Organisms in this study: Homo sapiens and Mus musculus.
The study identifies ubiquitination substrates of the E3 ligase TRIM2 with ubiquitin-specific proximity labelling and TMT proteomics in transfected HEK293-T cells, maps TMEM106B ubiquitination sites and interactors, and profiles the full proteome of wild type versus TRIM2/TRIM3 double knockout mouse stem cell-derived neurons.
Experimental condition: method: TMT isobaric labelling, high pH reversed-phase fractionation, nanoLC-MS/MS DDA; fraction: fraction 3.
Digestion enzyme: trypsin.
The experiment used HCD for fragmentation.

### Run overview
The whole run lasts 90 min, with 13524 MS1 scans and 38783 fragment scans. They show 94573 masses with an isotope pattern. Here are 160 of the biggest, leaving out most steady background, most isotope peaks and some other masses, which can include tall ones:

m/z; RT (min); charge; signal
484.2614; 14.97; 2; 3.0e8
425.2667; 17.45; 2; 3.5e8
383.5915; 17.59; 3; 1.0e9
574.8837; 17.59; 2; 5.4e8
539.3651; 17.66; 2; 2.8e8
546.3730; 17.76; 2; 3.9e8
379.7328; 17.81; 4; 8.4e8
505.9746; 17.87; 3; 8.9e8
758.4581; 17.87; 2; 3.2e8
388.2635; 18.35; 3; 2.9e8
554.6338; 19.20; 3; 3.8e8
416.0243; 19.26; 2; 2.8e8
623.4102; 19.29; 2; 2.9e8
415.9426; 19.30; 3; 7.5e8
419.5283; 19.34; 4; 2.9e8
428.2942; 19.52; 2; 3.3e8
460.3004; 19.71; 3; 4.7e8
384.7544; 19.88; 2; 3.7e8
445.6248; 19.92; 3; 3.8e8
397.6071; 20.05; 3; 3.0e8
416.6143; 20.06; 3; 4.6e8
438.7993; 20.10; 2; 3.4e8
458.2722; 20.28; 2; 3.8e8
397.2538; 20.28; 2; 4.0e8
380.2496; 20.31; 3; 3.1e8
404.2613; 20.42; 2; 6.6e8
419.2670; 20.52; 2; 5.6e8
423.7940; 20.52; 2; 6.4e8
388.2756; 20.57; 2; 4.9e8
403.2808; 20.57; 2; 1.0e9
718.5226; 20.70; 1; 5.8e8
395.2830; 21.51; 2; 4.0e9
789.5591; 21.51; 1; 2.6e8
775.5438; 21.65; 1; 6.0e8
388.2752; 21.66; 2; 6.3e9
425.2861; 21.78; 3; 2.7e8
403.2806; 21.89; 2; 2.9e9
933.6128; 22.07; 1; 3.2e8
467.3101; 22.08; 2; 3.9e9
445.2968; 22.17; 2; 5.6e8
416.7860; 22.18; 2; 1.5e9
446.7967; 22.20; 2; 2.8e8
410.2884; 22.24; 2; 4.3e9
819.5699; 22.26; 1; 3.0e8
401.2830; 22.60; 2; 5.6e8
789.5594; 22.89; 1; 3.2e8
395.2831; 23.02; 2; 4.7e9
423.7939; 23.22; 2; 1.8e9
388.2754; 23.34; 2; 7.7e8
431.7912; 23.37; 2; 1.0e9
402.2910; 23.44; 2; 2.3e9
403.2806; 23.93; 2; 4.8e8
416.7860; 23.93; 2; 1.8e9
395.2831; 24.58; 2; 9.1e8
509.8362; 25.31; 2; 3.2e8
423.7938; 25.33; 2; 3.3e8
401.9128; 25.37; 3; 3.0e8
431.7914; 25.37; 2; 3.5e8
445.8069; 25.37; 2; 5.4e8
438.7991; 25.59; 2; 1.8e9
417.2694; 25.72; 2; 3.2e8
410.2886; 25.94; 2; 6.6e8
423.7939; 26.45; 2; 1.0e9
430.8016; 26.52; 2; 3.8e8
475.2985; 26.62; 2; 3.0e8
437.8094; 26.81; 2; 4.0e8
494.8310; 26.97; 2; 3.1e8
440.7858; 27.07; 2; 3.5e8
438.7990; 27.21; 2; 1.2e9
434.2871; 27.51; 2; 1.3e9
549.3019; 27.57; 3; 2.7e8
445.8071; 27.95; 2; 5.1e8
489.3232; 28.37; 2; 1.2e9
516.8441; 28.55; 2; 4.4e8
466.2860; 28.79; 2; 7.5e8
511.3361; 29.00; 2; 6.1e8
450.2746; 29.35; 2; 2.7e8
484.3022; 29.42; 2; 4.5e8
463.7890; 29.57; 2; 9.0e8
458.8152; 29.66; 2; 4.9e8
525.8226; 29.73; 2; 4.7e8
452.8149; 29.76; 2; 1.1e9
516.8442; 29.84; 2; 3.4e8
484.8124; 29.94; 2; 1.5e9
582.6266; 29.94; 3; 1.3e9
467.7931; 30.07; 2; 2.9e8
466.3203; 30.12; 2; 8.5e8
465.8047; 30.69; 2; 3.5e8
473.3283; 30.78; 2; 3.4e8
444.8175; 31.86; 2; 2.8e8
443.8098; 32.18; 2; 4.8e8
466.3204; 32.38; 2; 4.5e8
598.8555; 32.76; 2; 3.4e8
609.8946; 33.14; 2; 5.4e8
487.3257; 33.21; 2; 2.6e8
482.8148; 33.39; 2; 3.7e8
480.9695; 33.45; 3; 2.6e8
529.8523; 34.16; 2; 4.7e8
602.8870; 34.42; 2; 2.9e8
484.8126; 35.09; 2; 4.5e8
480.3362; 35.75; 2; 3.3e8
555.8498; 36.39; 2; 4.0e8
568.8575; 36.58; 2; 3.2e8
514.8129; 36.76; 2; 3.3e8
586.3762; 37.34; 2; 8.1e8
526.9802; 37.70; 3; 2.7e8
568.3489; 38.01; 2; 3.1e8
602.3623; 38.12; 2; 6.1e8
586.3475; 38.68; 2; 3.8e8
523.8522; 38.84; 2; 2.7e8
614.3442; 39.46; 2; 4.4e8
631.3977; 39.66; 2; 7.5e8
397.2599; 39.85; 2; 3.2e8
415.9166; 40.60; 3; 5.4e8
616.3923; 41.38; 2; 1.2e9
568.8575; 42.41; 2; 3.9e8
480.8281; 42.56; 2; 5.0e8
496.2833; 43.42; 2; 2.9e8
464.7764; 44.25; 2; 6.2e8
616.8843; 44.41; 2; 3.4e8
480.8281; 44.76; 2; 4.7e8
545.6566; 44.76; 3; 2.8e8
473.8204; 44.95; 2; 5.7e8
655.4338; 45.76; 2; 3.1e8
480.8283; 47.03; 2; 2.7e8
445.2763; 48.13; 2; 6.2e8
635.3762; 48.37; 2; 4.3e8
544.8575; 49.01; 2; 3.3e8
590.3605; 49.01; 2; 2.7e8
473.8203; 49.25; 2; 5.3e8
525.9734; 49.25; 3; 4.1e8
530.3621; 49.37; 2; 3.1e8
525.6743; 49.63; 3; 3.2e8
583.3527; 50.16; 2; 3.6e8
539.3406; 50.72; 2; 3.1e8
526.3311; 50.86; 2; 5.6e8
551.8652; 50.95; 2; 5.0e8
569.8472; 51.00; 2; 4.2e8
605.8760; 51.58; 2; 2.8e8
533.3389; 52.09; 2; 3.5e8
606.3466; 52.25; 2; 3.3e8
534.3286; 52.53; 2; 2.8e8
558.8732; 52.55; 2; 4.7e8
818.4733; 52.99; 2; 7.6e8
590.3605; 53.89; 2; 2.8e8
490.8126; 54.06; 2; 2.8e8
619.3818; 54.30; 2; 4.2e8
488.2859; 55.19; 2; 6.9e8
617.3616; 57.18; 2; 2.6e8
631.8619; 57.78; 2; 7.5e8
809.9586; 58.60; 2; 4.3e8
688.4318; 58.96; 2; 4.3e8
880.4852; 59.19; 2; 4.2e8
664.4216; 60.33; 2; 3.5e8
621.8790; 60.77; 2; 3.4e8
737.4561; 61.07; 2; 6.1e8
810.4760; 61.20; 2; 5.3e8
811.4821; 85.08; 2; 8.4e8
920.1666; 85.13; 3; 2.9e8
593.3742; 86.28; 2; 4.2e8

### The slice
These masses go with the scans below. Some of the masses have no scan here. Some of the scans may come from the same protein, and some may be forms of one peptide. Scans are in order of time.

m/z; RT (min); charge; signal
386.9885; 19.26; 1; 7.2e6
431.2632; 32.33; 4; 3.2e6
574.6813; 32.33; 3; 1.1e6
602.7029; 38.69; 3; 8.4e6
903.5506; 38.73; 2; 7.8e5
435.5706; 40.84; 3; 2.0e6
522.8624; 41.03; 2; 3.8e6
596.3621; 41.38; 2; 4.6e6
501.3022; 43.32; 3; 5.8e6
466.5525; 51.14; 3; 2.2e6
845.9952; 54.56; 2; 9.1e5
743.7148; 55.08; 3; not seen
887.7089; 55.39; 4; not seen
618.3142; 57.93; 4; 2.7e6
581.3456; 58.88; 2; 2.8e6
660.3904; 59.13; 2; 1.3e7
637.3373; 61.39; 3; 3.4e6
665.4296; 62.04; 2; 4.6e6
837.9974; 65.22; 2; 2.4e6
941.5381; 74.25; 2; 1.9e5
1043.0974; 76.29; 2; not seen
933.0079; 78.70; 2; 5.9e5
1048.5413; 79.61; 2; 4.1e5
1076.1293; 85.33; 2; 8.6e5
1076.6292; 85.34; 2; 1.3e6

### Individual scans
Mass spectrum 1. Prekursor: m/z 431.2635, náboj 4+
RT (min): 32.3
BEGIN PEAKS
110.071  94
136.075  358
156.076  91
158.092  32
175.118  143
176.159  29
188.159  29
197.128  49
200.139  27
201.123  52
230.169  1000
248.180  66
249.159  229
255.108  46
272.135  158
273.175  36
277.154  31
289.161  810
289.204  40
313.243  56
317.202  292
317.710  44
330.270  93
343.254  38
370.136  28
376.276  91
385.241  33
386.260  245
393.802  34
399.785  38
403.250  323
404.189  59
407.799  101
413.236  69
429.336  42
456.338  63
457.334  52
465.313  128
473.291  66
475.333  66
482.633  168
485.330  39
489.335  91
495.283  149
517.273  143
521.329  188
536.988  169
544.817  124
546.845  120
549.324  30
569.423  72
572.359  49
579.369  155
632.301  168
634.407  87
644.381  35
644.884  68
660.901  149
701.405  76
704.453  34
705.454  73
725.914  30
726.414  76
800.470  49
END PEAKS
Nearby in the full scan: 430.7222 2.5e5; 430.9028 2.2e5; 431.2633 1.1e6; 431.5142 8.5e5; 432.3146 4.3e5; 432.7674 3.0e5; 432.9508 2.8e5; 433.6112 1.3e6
Candidates:
- IYK[TMT6plex]VK[TMT6plex]DLDNR [99%]
Source protein: Dolichyl-diphosphooligosaccharide--protein glycosyltransferase subunit STT3A (Stt3a, P46978)
Ion assignments: y1 = 175.118; y2 = 289.161; y3 = 404.189; y4 = 517.273; y5 = 632.301; y6^2 = 495.283; y7^2 = 544.817; y8^3 = 482.633; y9^3 = 536.988; b2 = 277.154; b3 = 634.407; b3^2 = 317.710; y1-17 = 158.092; y2-17 = 272.135; a2 = 249.159; internal VK[TMT6plex]D = 572.359; internal K[TMT6plex]DLD = 701.405; imm. Y = 136.075; intact tag = 230.169

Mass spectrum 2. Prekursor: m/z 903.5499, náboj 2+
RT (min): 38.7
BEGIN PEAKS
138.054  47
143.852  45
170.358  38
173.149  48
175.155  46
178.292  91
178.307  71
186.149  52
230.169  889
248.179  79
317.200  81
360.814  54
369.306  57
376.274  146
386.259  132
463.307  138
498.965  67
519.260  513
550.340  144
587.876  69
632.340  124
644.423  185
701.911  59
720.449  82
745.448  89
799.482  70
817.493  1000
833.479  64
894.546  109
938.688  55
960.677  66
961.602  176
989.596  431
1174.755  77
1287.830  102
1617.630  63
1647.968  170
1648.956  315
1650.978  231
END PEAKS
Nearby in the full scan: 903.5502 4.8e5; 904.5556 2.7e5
Candidates:
- [TMT6plex]-SSDIK[TMT6plex]PGLSSK[TMT6plex] [99%]
Source protein: FMR1-interacting protein NUFIP2 (Nufip2, Q5F2E7)
Ion assignments: y1 = 376.274; y2 = 463.307; y3 = 550.340; y5 = 720.449; y6 = 817.493; y7 = 1174.755; y7^2 = 587.876; y8 = 1287.830; y8^2 = 644.423; y10^2 = 745.448; b1 = 317.200; b3 = 519.260; b4 = 632.340; b5 = 989.596; y6-18 = 799.482; a5 = 961.602; precursor-18^2 = 894.546; intact tag = 230.169

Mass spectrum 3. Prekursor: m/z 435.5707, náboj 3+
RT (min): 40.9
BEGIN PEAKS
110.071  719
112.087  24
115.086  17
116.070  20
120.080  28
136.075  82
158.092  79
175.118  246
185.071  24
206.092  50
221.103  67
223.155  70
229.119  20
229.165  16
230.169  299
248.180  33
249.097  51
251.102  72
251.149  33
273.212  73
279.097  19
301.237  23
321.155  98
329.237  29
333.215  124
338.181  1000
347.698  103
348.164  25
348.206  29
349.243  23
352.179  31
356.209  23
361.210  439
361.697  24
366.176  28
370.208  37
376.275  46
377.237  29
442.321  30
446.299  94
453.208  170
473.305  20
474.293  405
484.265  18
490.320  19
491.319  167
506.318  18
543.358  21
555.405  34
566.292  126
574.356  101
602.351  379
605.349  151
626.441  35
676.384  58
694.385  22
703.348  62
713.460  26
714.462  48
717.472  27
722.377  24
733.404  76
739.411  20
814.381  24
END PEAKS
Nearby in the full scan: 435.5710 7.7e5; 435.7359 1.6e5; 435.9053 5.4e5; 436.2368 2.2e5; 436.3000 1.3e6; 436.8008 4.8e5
Candidates:
- [TMT6plex]-MLQHIDYR [99%]
Source protein: Small nuclear ribonucleoprotein-associated protein B (Snrpb, P27048) (or a close relative)
Ion assignments: y1 = 175.118; y2 = 338.181; y3 = 453.208; y4 = 566.292; y5 = 703.348; y5^2 = 352.179; b1 = 361.210; b2 = 474.293; b3 = 602.351; b4 = 739.411; b4^2 = 370.208; b6^2 = 484.265; y1-17 = 158.092; y2-17 = 321.155; y6-17 = 814.381; b4-17 = 722.377; b4-17^2 = 361.697; a1 = 333.215; a2 = 446.299; a3 = 574.356; internal HI-28 = 223.155; internal ID = 229.119; internal DY-28 = 251.102; internal HI = 251.149; internal DY = 279.097; internal HID = 366.176; imm. H = 110.071; imm. R-17 = 112.087; imm. Y = 136.075; intact tag = 230.169

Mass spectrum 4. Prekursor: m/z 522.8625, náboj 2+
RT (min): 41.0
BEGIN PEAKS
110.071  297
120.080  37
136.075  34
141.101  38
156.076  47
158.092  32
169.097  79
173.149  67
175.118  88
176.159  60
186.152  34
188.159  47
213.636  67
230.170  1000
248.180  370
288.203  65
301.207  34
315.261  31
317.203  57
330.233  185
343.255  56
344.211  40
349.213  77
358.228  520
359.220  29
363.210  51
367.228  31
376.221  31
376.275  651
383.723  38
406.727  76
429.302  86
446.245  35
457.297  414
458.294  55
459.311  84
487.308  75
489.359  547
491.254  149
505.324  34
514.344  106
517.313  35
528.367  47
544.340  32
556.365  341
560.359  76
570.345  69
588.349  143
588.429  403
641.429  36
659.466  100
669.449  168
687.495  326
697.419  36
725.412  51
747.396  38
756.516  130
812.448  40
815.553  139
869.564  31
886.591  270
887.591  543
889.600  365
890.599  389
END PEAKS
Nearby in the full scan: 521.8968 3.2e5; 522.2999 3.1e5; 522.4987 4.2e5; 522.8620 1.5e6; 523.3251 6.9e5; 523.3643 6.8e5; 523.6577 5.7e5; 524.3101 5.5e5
Candidates: unassigned

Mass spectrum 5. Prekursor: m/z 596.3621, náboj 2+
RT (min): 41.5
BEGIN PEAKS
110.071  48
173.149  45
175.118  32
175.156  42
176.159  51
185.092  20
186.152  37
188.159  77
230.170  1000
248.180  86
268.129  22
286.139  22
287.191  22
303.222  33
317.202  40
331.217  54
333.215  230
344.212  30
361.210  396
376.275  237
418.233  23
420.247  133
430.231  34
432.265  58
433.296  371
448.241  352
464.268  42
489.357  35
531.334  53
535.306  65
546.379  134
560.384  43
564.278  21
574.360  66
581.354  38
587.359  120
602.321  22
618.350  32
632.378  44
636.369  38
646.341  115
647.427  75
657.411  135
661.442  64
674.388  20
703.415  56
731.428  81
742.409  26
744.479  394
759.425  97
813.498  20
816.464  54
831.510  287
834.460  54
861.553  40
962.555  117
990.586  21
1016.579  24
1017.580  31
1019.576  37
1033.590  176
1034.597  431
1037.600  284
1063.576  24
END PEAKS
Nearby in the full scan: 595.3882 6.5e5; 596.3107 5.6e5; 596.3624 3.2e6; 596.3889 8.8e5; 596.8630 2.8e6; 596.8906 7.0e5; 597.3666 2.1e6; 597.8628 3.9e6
Candidates:
- [TMT6plex]-MSPTIGK[TMT6plex] [99%]
Source protein: Exosome RNA helicase MTR4 (Mtrex, Q9CZU3)
Ion assignments: y1 = 376.275; y2 = 433.296; y3 = 546.379; y4 = 647.427; y5 = 744.479; y6 = 831.510; b1 = 361.210; b2 = 448.241; b4 = 646.341; b5 = 759.425; y6-18 = 813.498; b2-18 = 430.231; a1 = 333.215; a2 = 420.247; a4 = 618.350; a5 = 731.428; precursor-18^2 = 587.359; internal SP = 185.092; internal SPT-18 = 268.129; internal SPT = 286.139; intact tag = 230.170

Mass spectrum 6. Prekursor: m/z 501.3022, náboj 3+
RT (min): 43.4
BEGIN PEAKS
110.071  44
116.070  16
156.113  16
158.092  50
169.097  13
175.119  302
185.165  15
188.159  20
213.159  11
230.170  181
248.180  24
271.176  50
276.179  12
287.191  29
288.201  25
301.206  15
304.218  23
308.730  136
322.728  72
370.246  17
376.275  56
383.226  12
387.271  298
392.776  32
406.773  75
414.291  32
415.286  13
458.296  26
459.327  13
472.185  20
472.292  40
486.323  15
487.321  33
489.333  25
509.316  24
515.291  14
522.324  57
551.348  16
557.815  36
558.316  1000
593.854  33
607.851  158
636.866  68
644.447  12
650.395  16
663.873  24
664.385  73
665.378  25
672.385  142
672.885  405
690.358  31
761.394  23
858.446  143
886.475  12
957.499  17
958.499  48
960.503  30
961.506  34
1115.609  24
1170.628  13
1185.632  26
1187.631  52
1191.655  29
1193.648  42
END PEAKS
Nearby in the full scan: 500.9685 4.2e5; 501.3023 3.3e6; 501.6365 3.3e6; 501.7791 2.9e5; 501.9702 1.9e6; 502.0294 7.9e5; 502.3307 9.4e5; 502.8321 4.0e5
Candidates:
- [TMT6plex]-GK[TMT6plex]PAMGDVLR [99%]
Source protein: FMR1-interacting protein NUFIP2 (Nufip2, Q5F2E7)
Ion assignments: y1 = 175.119; y2 = 288.201; y3 = 387.271; y6 = 690.358; y7 = 761.394; y8 = 858.446; b1 = 287.191; b2 = 644.447; b2^2 = 322.728; b4^2 = 406.773; b5^2 = 472.292; b7^2 = 558.316; b8^2 = 607.851; b9^2 = 664.385; y1-17 = 158.092; y2-17 = 271.176; y3-17 = 370.246; internal PA = 169.097; internal VL-28 = 185.165; internal VL = 213.159; internal PAMGD = 472.185; intact tag = 230.170

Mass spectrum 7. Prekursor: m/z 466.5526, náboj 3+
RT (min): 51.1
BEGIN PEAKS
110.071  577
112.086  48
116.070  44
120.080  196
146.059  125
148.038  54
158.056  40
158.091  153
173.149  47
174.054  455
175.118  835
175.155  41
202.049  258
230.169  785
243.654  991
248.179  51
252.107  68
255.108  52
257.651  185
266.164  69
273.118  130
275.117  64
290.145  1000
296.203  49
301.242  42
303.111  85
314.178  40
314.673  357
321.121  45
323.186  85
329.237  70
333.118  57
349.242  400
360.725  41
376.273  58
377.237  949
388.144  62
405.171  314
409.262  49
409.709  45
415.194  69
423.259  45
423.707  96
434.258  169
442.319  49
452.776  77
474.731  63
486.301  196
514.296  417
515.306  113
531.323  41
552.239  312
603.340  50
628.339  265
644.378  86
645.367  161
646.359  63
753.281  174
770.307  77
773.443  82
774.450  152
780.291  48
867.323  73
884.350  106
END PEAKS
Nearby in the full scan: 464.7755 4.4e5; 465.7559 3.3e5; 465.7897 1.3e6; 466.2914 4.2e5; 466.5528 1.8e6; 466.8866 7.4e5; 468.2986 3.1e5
Candidates:
- [TMT6plex]-FHNW[Dioxidation]FDDR [90%]
Source protein: Dolichyl-diphosphooligosaccharide--protein glycosyltransferase subunit STT3A (Stt3a, P46978)
Ion assignments: y1 = 175.118; y2 = 290.145; y3 = 405.171; y4 = 552.239; y5 = 770.307; y6 = 884.350; b1 = 377.237; b2 = 514.296; b2^2 = 257.651; b3 = 628.339; b3^2 = 314.673; b4^2 = 423.707; y1-17 = 158.091; y2-17 = 273.118; y3-17 = 388.144; y5-17 = 753.281; y6-17 = 867.323; b4-17^2 = 415.194; a1 = 349.242; a2 = 486.301; internal HN = 252.107; internal NW[Dioxidation] = 333.118; imm. H = 110.071; imm. R-17 = 112.086; imm. F = 120.080; intact tag = 230.169

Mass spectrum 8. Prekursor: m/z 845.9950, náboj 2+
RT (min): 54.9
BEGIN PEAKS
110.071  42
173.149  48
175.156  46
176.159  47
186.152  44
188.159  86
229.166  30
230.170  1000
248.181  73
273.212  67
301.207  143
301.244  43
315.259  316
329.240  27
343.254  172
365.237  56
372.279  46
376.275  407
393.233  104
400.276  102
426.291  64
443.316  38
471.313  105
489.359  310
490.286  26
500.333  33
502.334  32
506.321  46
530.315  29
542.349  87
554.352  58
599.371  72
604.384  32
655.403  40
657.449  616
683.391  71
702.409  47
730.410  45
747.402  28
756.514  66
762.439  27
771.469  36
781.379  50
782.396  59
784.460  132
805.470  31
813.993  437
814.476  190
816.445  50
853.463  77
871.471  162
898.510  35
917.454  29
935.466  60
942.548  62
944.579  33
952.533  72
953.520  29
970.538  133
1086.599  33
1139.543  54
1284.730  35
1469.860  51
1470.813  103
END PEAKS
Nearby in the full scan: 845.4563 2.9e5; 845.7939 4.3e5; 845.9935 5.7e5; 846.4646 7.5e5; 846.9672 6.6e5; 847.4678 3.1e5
Candidates:
- [TMT6plex]-IM[Oxidation]QETSVPALK[TMT6plex] [99%]
Source protein: FMR1-interacting protein NUFIP2 (Nufip2, Q5F2E7)
Ion assignments: y1 = 376.275; y2 = 489.359; y4 = 657.449; y5 = 756.514; y7 = 944.579; b1 = 343.254; b2 = 490.286; b4 = 747.402; b6 = 935.466; y10-64 = 1284.730; b2-64 = 426.291; b3-64 = 554.352; b4-64 = 683.391; b6-64 = 871.471; b6-18 = 917.454; b7-64 = 970.538; a1 = 315.259; precursor-64^2 = 813.993; intact tag = 230.170

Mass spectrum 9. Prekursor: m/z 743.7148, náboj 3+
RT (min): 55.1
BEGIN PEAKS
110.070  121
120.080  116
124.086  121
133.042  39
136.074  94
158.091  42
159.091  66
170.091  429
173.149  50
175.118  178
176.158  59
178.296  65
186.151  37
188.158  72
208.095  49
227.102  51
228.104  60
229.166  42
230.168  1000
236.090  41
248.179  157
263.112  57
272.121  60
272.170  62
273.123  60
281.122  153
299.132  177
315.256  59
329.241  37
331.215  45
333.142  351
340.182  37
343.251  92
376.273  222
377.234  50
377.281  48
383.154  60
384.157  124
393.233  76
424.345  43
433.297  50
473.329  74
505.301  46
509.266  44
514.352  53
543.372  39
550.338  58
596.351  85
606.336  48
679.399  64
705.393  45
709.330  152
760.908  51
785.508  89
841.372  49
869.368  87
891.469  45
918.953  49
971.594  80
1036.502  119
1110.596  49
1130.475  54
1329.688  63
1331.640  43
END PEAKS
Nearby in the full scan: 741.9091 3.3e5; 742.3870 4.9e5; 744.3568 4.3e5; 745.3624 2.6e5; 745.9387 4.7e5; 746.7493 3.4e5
Candidates:
- [TMT6plex]-YSNDC[Carbamidomethyl]FNQWGVK[TMT6plex]PR [99%]
Source protein: Lysosomal Pro-X carboxypeptidase (Prcp, Q7TMR0)
Ion assignments: y1 = 175.118; y2 = 272.170; y5 = 785.508; y6 = 971.594; y7^2 = 550.338; y10^2 = 760.908; y13^2 = 918.953; b1 = 393.233; b4 = 709.330; b5 = 869.368; b7 = 1130.475; y1-17 = 158.091; a5 = 841.372; internal GVK[TMT6plex] = 514.352; imm. F = 120.080; imm. C(cam) = 133.042; imm. Y = 136.074; imm. W = 159.091; intact tag = 230.168

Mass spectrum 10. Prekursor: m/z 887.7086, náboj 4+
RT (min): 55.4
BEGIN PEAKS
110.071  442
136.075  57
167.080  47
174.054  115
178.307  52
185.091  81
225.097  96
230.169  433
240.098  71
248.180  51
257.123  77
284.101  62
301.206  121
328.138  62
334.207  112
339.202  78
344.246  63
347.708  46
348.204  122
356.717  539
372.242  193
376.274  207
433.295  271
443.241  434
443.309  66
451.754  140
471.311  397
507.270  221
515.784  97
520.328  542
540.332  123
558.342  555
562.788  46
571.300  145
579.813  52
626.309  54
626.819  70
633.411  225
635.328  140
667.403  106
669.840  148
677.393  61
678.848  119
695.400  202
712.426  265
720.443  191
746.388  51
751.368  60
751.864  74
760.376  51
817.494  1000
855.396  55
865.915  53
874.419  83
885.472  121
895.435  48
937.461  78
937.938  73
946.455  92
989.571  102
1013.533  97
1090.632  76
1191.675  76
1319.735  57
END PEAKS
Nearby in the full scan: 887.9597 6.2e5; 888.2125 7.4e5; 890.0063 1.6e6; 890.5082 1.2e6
Candidates:
- [TMT6plex]-AAVSHW[Trp->Kynurenin]QQQSYLDSGIHSGATTTAPSLSGK[TMT6plex] [90%]
Source protein: Catenin beta-1 (Ctnnb1, Q02248)
Ion assignments: y1 = 376.274; y2 = 433.295; y3 = 520.328; y4 = 633.411; y5 = 720.443; y6 = 817.494; y8 = 989.571; y9 = 1090.632; y10 = 1191.675; y12 = 1319.735; b1 = 301.206; b2 = 372.242; b3 = 471.311; b4 = 558.342; b5 = 695.400; b5^2 = 348.204; b6 = 885.472; b6^2 = 443.241; b7 = 1013.533; b7^2 = 507.270; b8^2 = 571.300; b9^2 = 635.328; b10^2 = 678.848; b11^2 = 760.376; b15^2 = 946.455; b4-18 = 540.332; b5-18 = 677.393; b5-18^2 = 339.202; b8-17^2 = 562.788; b9-17^2 = 626.819; b10-18^2 = 669.840; b11-18^2 = 751.368; b11-17^2 = 751.864; b13-17^2 = 865.915; b15-17^2 = 937.938; a2 = 344.246; a5 = 667.403; internal PS-18 = 167.080; internal PS = 185.091; internal SH = 225.097; internal QQ = 257.123; internal HW[Trp->Kynurenin] = 328.138; imm. H = 110.071; imm. Y = 136.075; intact tag = 230.169

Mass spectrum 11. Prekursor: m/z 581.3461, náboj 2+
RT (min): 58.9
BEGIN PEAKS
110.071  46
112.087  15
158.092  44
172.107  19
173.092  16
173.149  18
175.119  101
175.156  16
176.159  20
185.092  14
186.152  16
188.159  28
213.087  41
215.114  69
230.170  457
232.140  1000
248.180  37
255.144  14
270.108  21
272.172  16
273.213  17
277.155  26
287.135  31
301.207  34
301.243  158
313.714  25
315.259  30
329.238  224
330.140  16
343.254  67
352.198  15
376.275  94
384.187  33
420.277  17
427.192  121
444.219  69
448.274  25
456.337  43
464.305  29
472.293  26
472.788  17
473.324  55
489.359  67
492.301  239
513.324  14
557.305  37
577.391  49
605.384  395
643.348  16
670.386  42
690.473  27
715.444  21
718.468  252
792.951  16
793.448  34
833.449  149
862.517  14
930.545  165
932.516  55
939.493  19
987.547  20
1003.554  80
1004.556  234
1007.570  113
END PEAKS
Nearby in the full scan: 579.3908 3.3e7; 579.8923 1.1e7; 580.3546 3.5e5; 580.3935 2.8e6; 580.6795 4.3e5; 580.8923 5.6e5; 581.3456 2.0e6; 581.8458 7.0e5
Candidates:
- [TMT6plex]-VYLLPDGR [99%]
Source protein: Myotubularin-related protein 5 (Sbf1, Q6ZPE2)
Ion assignments: y1 = 175.119; y2 = 232.140; y4 = 444.219; y5 = 557.305; y6 = 670.386; y7 = 833.449; b1 = 329.238; b2 = 492.301; b3 = 605.384; b4 = 718.468; b6 = 930.545; y1-17 = 158.092; y2-17 = 215.114; y3-17 = 330.140; y4-17 = 427.192; a1 = 301.243; a2 = 464.305; a3 = 577.391; a4 = 690.473; internal PD-28 = 185.092; internal PD = 213.087; internal PDG = 270.108; internal YL = 277.155; imm. R-17 = 112.087; intact tag = 230.170

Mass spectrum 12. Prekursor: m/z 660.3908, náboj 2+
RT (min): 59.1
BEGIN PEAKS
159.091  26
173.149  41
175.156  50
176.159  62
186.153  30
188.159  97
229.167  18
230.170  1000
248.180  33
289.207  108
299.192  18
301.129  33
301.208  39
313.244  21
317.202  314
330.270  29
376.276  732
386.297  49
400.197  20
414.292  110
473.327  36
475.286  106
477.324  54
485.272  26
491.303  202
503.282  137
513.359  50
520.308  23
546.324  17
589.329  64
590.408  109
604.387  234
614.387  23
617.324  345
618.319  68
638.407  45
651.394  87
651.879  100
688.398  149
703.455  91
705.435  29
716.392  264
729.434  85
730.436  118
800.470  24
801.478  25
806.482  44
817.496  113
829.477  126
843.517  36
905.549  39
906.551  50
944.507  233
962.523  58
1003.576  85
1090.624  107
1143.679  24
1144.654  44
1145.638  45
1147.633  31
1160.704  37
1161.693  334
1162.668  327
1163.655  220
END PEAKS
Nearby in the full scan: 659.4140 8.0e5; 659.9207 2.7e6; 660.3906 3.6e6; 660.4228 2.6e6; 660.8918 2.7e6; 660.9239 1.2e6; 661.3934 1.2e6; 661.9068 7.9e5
Candidates:
- [TMT6plex]-SWNVIDK[TMT6plex] [99%]
Source protein: Lysosomal Pro-X carboxypeptidase (Prcp, Q7TMR0)
Ion assignments: y1 = 376.276; y2 = 491.303; y3 = 604.387; y4 = 703.455; y5 = 817.496; y6 = 1003.576; b1 = 317.202; b2 = 503.282; b3 = 617.324; b4 = 716.392; b5 = 829.477; b6 = 944.507; y5-17 = 800.470; b2-18 = 485.272; a1 = 289.207; a2 = 475.286; a3 = 589.329; a4 = 688.398; a5 = 801.478; precursor-17^2 = 651.879; internal WN = 301.129; internal WNV = 400.197; imm. W = 159.091; intact tag = 230.170

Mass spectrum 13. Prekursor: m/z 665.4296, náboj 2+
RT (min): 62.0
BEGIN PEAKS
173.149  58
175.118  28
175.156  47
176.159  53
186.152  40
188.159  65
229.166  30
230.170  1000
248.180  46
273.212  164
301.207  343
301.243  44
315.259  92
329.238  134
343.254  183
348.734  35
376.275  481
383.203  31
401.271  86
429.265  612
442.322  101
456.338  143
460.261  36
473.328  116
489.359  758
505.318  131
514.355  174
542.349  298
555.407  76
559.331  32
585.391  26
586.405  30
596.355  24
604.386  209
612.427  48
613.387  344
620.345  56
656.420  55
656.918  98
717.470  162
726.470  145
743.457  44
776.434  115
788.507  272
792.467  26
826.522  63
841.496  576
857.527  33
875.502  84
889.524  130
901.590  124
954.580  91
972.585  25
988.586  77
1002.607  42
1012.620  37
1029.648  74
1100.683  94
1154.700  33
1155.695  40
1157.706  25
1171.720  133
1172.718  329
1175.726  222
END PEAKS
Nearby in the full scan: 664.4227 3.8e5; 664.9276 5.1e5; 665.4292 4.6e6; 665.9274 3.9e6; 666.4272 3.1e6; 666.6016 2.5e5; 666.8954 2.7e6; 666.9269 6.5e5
Candidates:
- [TMT6plex]-AQIAIDIK[TMT6plex] [50%]
- [TMT6plex]-AQIALDIK[TMT6plex] [50%]
Source protein: Exosome RNA helicase MTR4 (Mtrex, Q9CZU3)
Ion assignments under the best match: y1 = 376.275; y2 = 489.359; y3 = 604.386; y4 = 717.470; y5 = 788.507; y6 = 901.590; y7 = 1029.648; b1 = 301.207; b2 = 429.265; b3 = 542.349; b4 = 613.387; b5 = 726.470; b6 = 841.496; b7 = 954.580; y7-17 = 1012.620; b4-17 = 596.355; a1 = 273.212; a2 = 401.271; a3 = 514.355; a4 = 585.391; precursor-18^2 = 656.420; precursor-17^2 = 656.918; intact tag = 230.170

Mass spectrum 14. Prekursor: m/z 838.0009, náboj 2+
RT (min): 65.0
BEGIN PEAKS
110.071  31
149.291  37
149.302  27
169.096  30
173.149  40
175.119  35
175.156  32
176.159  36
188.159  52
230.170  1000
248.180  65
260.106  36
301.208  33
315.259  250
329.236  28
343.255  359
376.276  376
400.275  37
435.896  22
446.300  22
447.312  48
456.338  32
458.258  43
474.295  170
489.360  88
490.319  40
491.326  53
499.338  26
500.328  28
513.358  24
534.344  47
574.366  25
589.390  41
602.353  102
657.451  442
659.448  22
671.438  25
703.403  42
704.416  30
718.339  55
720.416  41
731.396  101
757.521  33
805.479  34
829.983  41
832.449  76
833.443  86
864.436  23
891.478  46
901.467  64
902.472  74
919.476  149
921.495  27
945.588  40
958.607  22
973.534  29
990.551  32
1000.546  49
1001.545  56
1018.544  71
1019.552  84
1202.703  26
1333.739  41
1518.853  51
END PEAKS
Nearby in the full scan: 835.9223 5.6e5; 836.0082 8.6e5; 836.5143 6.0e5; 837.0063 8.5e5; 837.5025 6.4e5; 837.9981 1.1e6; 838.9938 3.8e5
Against scan 8, this peptide measures about 15.99 Da lighter. Recurring here: that scan's b1, y1, y2 and y4. Moved by the same mass: scan 8's b2 to 474.295, b4 to 731.396, b6 to 919.476.
Candidates:
- [TMT6plex]-IMQETSVPALK[TMT6plex] [99%]
Source protein: FMR1-interacting protein NUFIP2 (Nufip2, Q5F2E7)
Ion assignments: y1 = 376.276; y2 = 489.360; y4 = 657.451; b1 = 343.255; b2 = 474.295; b3 = 602.353; b4 = 731.396; b5 = 832.449; b6 = 919.476; b7 = 1018.544; b6-18 = 901.467; a1 = 315.259; a2 = 446.300; a4 = 703.403; a6 = 891.478; a7 = 990.551; internal PA = 169.096; internal MQ = 260.106; intact tag = 230.170; b7+i = 1019.552

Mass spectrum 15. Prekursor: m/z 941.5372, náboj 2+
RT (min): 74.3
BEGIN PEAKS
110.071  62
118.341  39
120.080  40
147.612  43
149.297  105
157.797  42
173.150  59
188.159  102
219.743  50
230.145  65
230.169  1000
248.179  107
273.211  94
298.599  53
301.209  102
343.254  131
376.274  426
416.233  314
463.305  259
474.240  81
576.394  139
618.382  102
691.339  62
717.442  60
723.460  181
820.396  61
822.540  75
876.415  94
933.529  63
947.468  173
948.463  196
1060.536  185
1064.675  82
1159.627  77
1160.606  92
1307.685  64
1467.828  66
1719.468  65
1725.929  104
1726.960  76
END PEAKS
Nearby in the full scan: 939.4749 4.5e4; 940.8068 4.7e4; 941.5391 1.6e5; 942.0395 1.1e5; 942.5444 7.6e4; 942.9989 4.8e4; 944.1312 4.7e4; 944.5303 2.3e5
Candidates:
- [TMT6plex]-ADTSSQGALVFLSK[TMT6plex] [99%]
Source protein: FMR1-interacting protein NUFIP2 (Nufip2, Q5F2E7)
Ion assignments: y1 = 376.274; y2 = 463.305; y3 = 576.394; y4 = 723.460; y5 = 822.540; b1 = 301.209; b2 = 416.233; b5 = 691.339; b7 = 876.415; b8 = 947.468; b9 = 1060.536; b10 = 1159.627; a1 = 273.211; imm. F = 120.080; intact tag = 230.169; b8+i = 948.463

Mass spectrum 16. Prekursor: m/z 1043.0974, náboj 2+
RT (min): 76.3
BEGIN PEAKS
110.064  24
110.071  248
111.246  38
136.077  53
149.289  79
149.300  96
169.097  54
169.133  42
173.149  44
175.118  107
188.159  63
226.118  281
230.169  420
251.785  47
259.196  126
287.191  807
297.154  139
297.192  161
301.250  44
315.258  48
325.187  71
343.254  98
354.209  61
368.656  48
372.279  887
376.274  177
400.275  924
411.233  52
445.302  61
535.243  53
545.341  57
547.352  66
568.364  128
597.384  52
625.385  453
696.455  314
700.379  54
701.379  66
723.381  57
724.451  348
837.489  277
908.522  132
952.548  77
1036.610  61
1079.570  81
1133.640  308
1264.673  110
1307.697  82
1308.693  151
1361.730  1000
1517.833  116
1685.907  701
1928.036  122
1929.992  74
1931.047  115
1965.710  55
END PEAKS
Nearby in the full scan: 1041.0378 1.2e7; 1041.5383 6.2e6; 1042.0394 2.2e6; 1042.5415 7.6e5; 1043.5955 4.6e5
Candidates:
- [TMT6plex]-GIPAGVPMPQAPAGLAGPVR [99%]
Source protein: Small nuclear ribonucleoprotein-associated protein B (Snrpb, P27048)
Ion assignments: y1 = 175.118; y9 = 837.489; y10 = 908.522; y12 = 1133.640; y13 = 1264.673; y14 = 1361.730; y16 = 1517.833; y18 = 1685.907; b1 = 287.191; b2 = 400.275; b4 = 568.364; b5 = 625.385; b6 = 724.451; b8 = 952.548; y3-17 = 354.209; y4-17 = 411.233; a1 = 259.196; a2 = 372.279; a6 = 696.455; internal PA = 169.097; internal PQ = 226.118; internal PQA = 297.154; internal PAGV = 325.187; intact tag = 230.169

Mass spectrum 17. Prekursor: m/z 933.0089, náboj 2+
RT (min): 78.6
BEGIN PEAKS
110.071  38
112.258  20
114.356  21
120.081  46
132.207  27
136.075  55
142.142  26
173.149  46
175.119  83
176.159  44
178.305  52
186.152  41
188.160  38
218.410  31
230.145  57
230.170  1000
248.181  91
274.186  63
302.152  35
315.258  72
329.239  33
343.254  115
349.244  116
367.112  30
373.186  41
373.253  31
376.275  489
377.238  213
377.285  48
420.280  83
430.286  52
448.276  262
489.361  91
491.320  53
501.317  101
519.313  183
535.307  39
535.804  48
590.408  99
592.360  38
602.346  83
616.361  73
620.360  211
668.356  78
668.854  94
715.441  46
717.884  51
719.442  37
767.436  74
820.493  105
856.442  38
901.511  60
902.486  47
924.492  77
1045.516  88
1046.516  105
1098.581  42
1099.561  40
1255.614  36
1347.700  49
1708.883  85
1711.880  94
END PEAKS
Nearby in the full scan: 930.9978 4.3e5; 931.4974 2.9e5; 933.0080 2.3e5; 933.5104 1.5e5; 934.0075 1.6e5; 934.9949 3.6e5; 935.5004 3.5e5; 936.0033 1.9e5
Candidates:
- [TMT6plex]-FAATFYDTETLK[TMT6plex] [99%]
Source protein: Vascular endothelial growth factor D (Vegfd, P97946)
Ion assignments: y1 = 376.275; y2 = 489.361; y3 = 590.408; y4 = 719.442; y5 = 820.493; y7 = 1098.581; b1 = 377.238; b2 = 448.276; b3 = 519.313; b4 = 620.360; b5 = 767.436; b7 = 1045.516; b4-18 = 602.346; a1 = 349.244; a2 = 420.280; a3 = 491.320; a4 = 592.360; precursor-17^2 = 924.492; imm. F = 120.081; imm. Y = 136.075; intact tag = 230.170; b7+i = 1046.516

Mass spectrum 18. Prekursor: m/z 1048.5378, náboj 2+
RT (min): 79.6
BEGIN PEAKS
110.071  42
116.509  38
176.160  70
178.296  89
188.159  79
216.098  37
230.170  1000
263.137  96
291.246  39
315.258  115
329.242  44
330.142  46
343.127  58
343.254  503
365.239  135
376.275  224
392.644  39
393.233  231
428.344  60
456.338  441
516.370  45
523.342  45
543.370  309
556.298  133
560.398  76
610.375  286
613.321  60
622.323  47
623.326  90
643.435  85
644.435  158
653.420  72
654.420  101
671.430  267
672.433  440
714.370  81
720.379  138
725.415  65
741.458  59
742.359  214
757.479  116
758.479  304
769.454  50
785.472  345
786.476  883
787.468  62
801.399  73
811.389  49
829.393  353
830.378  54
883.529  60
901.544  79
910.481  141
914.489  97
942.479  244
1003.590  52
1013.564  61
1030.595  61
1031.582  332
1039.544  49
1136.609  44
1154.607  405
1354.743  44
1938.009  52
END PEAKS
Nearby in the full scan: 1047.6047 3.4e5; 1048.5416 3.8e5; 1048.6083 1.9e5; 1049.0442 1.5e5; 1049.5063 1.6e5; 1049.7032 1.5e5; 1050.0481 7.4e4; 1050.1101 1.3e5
Candidates:
- [TMT6plex]-YYGESLPFGQDSFK[TMT6plex] [99%]
Source protein: Lysosomal Pro-X carboxypeptidase (Prcp, Q7TMR0)
Ion assignments: y1 = 376.275; y2 = 523.342; y3 = 610.375; y4 = 725.415; y6 = 910.481; y8 = 1154.607; y10 = 1354.743; b1 = 393.233; b2 = 556.298; b3 = 613.321; b4 = 742.359; b5 = 829.393; b6 = 942.479; b7 = 1039.544; y8-18 = 1136.609; b5-18 = 811.389; a1 = 365.239; a4 = 714.370; a5 = 801.399; a6 = 914.489; intact tag = 230.170

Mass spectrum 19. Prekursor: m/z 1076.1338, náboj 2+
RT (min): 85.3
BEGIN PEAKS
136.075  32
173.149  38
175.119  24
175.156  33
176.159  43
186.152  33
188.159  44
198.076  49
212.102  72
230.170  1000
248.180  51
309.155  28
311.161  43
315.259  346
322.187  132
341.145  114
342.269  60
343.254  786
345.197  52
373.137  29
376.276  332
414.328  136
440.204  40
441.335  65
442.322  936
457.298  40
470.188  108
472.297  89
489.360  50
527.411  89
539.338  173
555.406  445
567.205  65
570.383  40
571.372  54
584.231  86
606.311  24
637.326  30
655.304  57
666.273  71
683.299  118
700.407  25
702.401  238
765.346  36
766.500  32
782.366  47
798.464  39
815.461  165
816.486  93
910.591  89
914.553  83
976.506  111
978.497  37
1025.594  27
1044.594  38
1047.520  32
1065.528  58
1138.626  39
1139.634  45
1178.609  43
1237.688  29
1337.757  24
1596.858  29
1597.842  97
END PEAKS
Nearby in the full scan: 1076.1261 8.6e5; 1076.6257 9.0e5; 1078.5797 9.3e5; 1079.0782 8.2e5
Candidates:
- [TMT6plex]-IVIPNEENVVIYYK[TMT6plex] [90%]
Source protein: Exosome RNA helicase MTR4 (Mtrex, Q9CZU3)
Ion assignments: y1 = 376.276; y2 = 539.338; y3 = 702.401; y5 = 914.553; y11 = 1596.858; b1 = 343.254; b2 = 442.322; b3 = 555.406; b5 = 766.500; b8 = 1138.626; b9 = 1237.688; y4-17 = 798.464; a1 = 315.259; a2 = 414.328; a3 = 527.411; internal PN = 212.102; internal PNE = 341.145; internal NEE = 373.137; internal PNEE = 470.188; internal PNEEN = 584.231; internal PNEENV = 683.299; imm. Y = 136.075; intact tag = 230.170; b8+i = 1139.634

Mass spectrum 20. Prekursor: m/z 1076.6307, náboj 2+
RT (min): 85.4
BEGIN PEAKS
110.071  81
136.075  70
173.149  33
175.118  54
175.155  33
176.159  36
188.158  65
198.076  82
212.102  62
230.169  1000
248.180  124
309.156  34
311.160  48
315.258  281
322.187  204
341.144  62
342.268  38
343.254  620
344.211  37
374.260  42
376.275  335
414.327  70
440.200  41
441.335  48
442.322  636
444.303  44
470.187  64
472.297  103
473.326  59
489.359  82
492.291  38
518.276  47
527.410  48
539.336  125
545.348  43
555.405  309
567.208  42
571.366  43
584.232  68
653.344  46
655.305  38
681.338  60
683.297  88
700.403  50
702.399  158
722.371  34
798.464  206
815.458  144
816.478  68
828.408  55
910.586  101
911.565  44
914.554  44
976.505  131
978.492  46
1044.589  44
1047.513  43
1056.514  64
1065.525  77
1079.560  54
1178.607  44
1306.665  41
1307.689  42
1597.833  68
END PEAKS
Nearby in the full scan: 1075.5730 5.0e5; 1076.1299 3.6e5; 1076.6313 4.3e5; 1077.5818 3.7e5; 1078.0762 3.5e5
Candidates:
- [TMT6plex]-IVIPNEENVVIYYK[TMT6plex] isolated at M+1 [98%]
Source protein: Exosome RNA helicase MTR4 (Mtrex, Q9CZU3)
Ion assignments: y1 = 376.275; y2 = 539.336; y3 = 702.399; y5 = 914.554; b1 = 343.254; b2 = 442.322; b3 = 555.405; y4-17 = 798.464; a1 = 315.258; a2 = 414.327; a3 = 527.410; internal PN = 212.102; internal PNE = 341.144; internal PNEE = 470.187; internal PNEEN = 584.232; internal PNEENV = 683.297; imm. Y = 136.075; intact tag = 230.169

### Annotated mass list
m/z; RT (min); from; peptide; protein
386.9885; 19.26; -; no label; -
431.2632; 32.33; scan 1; IYK[TMT6plex]VK[TMT6plex]DLDNR; Stt3a
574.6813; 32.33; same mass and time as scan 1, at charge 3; IYK[TMT6plex]VK[TMT6plex]DLDNR; Stt3a
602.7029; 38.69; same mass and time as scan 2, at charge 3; [TMT6plex]-SSDIK[TMT6plex]PGLSSK[TMT6plex]; Nufip2
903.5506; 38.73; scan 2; [TMT6plex]-SSDIK[TMT6plex]PGLSSK[TMT6plex]; Nufip2
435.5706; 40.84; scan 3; [TMT6plex]-MLQHIDYR; Snrpb (or a close relative)
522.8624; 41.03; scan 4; no label; -
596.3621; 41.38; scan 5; [TMT6plex]-MSPTIGK[TMT6plex]; Mtrex
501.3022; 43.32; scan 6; [TMT6plex]-GK[TMT6plex]PAMGDVLR; Nufip2
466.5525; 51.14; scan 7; [TMT6plex]-FHNW[Dioxidation]FDDR; Stt3a
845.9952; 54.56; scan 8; [TMT6plex]-IM[Oxidation]QETSVPALK[TMT6plex]; Nufip2
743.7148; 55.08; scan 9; [TMT6plex]-YSNDC[Carbamidomethyl]FNQWGVK[TMT6plex]PR; Prcp
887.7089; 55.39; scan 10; [TMT6plex]-AAVSHW[Trp->Kynurenin]QQQSYLDSGIHSGATTTAPSLSGK[TMT6plex]; Ctnnb1
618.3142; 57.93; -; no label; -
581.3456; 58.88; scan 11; [TMT6plex]-VYLLPDGR; Sbf1
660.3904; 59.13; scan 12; [TMT6plex]-SWNVIDK[TMT6plex]; Prcp
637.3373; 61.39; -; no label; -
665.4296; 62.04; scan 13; [TMT6plex]-AQIAIDIK[TMT6plex] (I or L uncertain); Mtrex
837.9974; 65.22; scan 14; [TMT6plex]-IMQETSVPALK[TMT6plex]; Nufip2
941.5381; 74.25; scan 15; [TMT6plex]-ADTSSQGALVFLSK[TMT6plex]; Nufip2
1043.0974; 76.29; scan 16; [TMT6plex]-GIPAGVPMPQAPAGLAGPVR; Snrpb
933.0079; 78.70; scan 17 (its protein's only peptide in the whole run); [TMT6plex]-FAATFYDTETLK[TMT6plex]; Vegfd (rests on one peptide)
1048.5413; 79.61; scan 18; [TMT6plex]-YYGESLPFGQDSFK[TMT6plex]; Prcp
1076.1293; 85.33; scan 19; [TMT6plex]-IVIPNEENVVIYYK[TMT6plex]; Mtrex
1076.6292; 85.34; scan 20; [TMT6plex]-IVIPNEENVVIYYK[TMT6plex] isolated at M+1; Mtrex

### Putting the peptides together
- Scans 1 and 7: 2 peptides of Dolichyl-diphosphooligosaccharide--protein glycosyltransferase subunit STT3A (Stt3a, P46978). These scans cover residues 68-75 and 691-700 of its 705 residues.
- Scans 2, 6, 8, 14 and 15: 4 peptides of FMR1-interacting protein NUFIP2 (Nufip2, Q5F2E7). These scans cover residues 245-255, 292-301, 303-313 and 601-614 of its 692 residues.
- Scans 3 and 16: 2 peptides of Small nuclear ribonucleoprotein-associated protein B (Snrpb, P27048). These scans cover residues 9-16 and 113-132 of its 231 residues. 1 of the peptides could also come from a close relative.
- Scans 5, 13, 19 and 20: 3 peptides of Exosome RNA helicase MTR4 (Mtrex, Q9CZU3). These scans cover residues 541-547, 613-626 and 824-831 of its 1040 residues.
- Scans 9, 12 and 18: 3 peptides of Lysosomal Pro-X carboxypeptidase (Prcp, Q7TMR0). These scans cover residues 122-135, 238-244 and 388-401 of its 491 residues.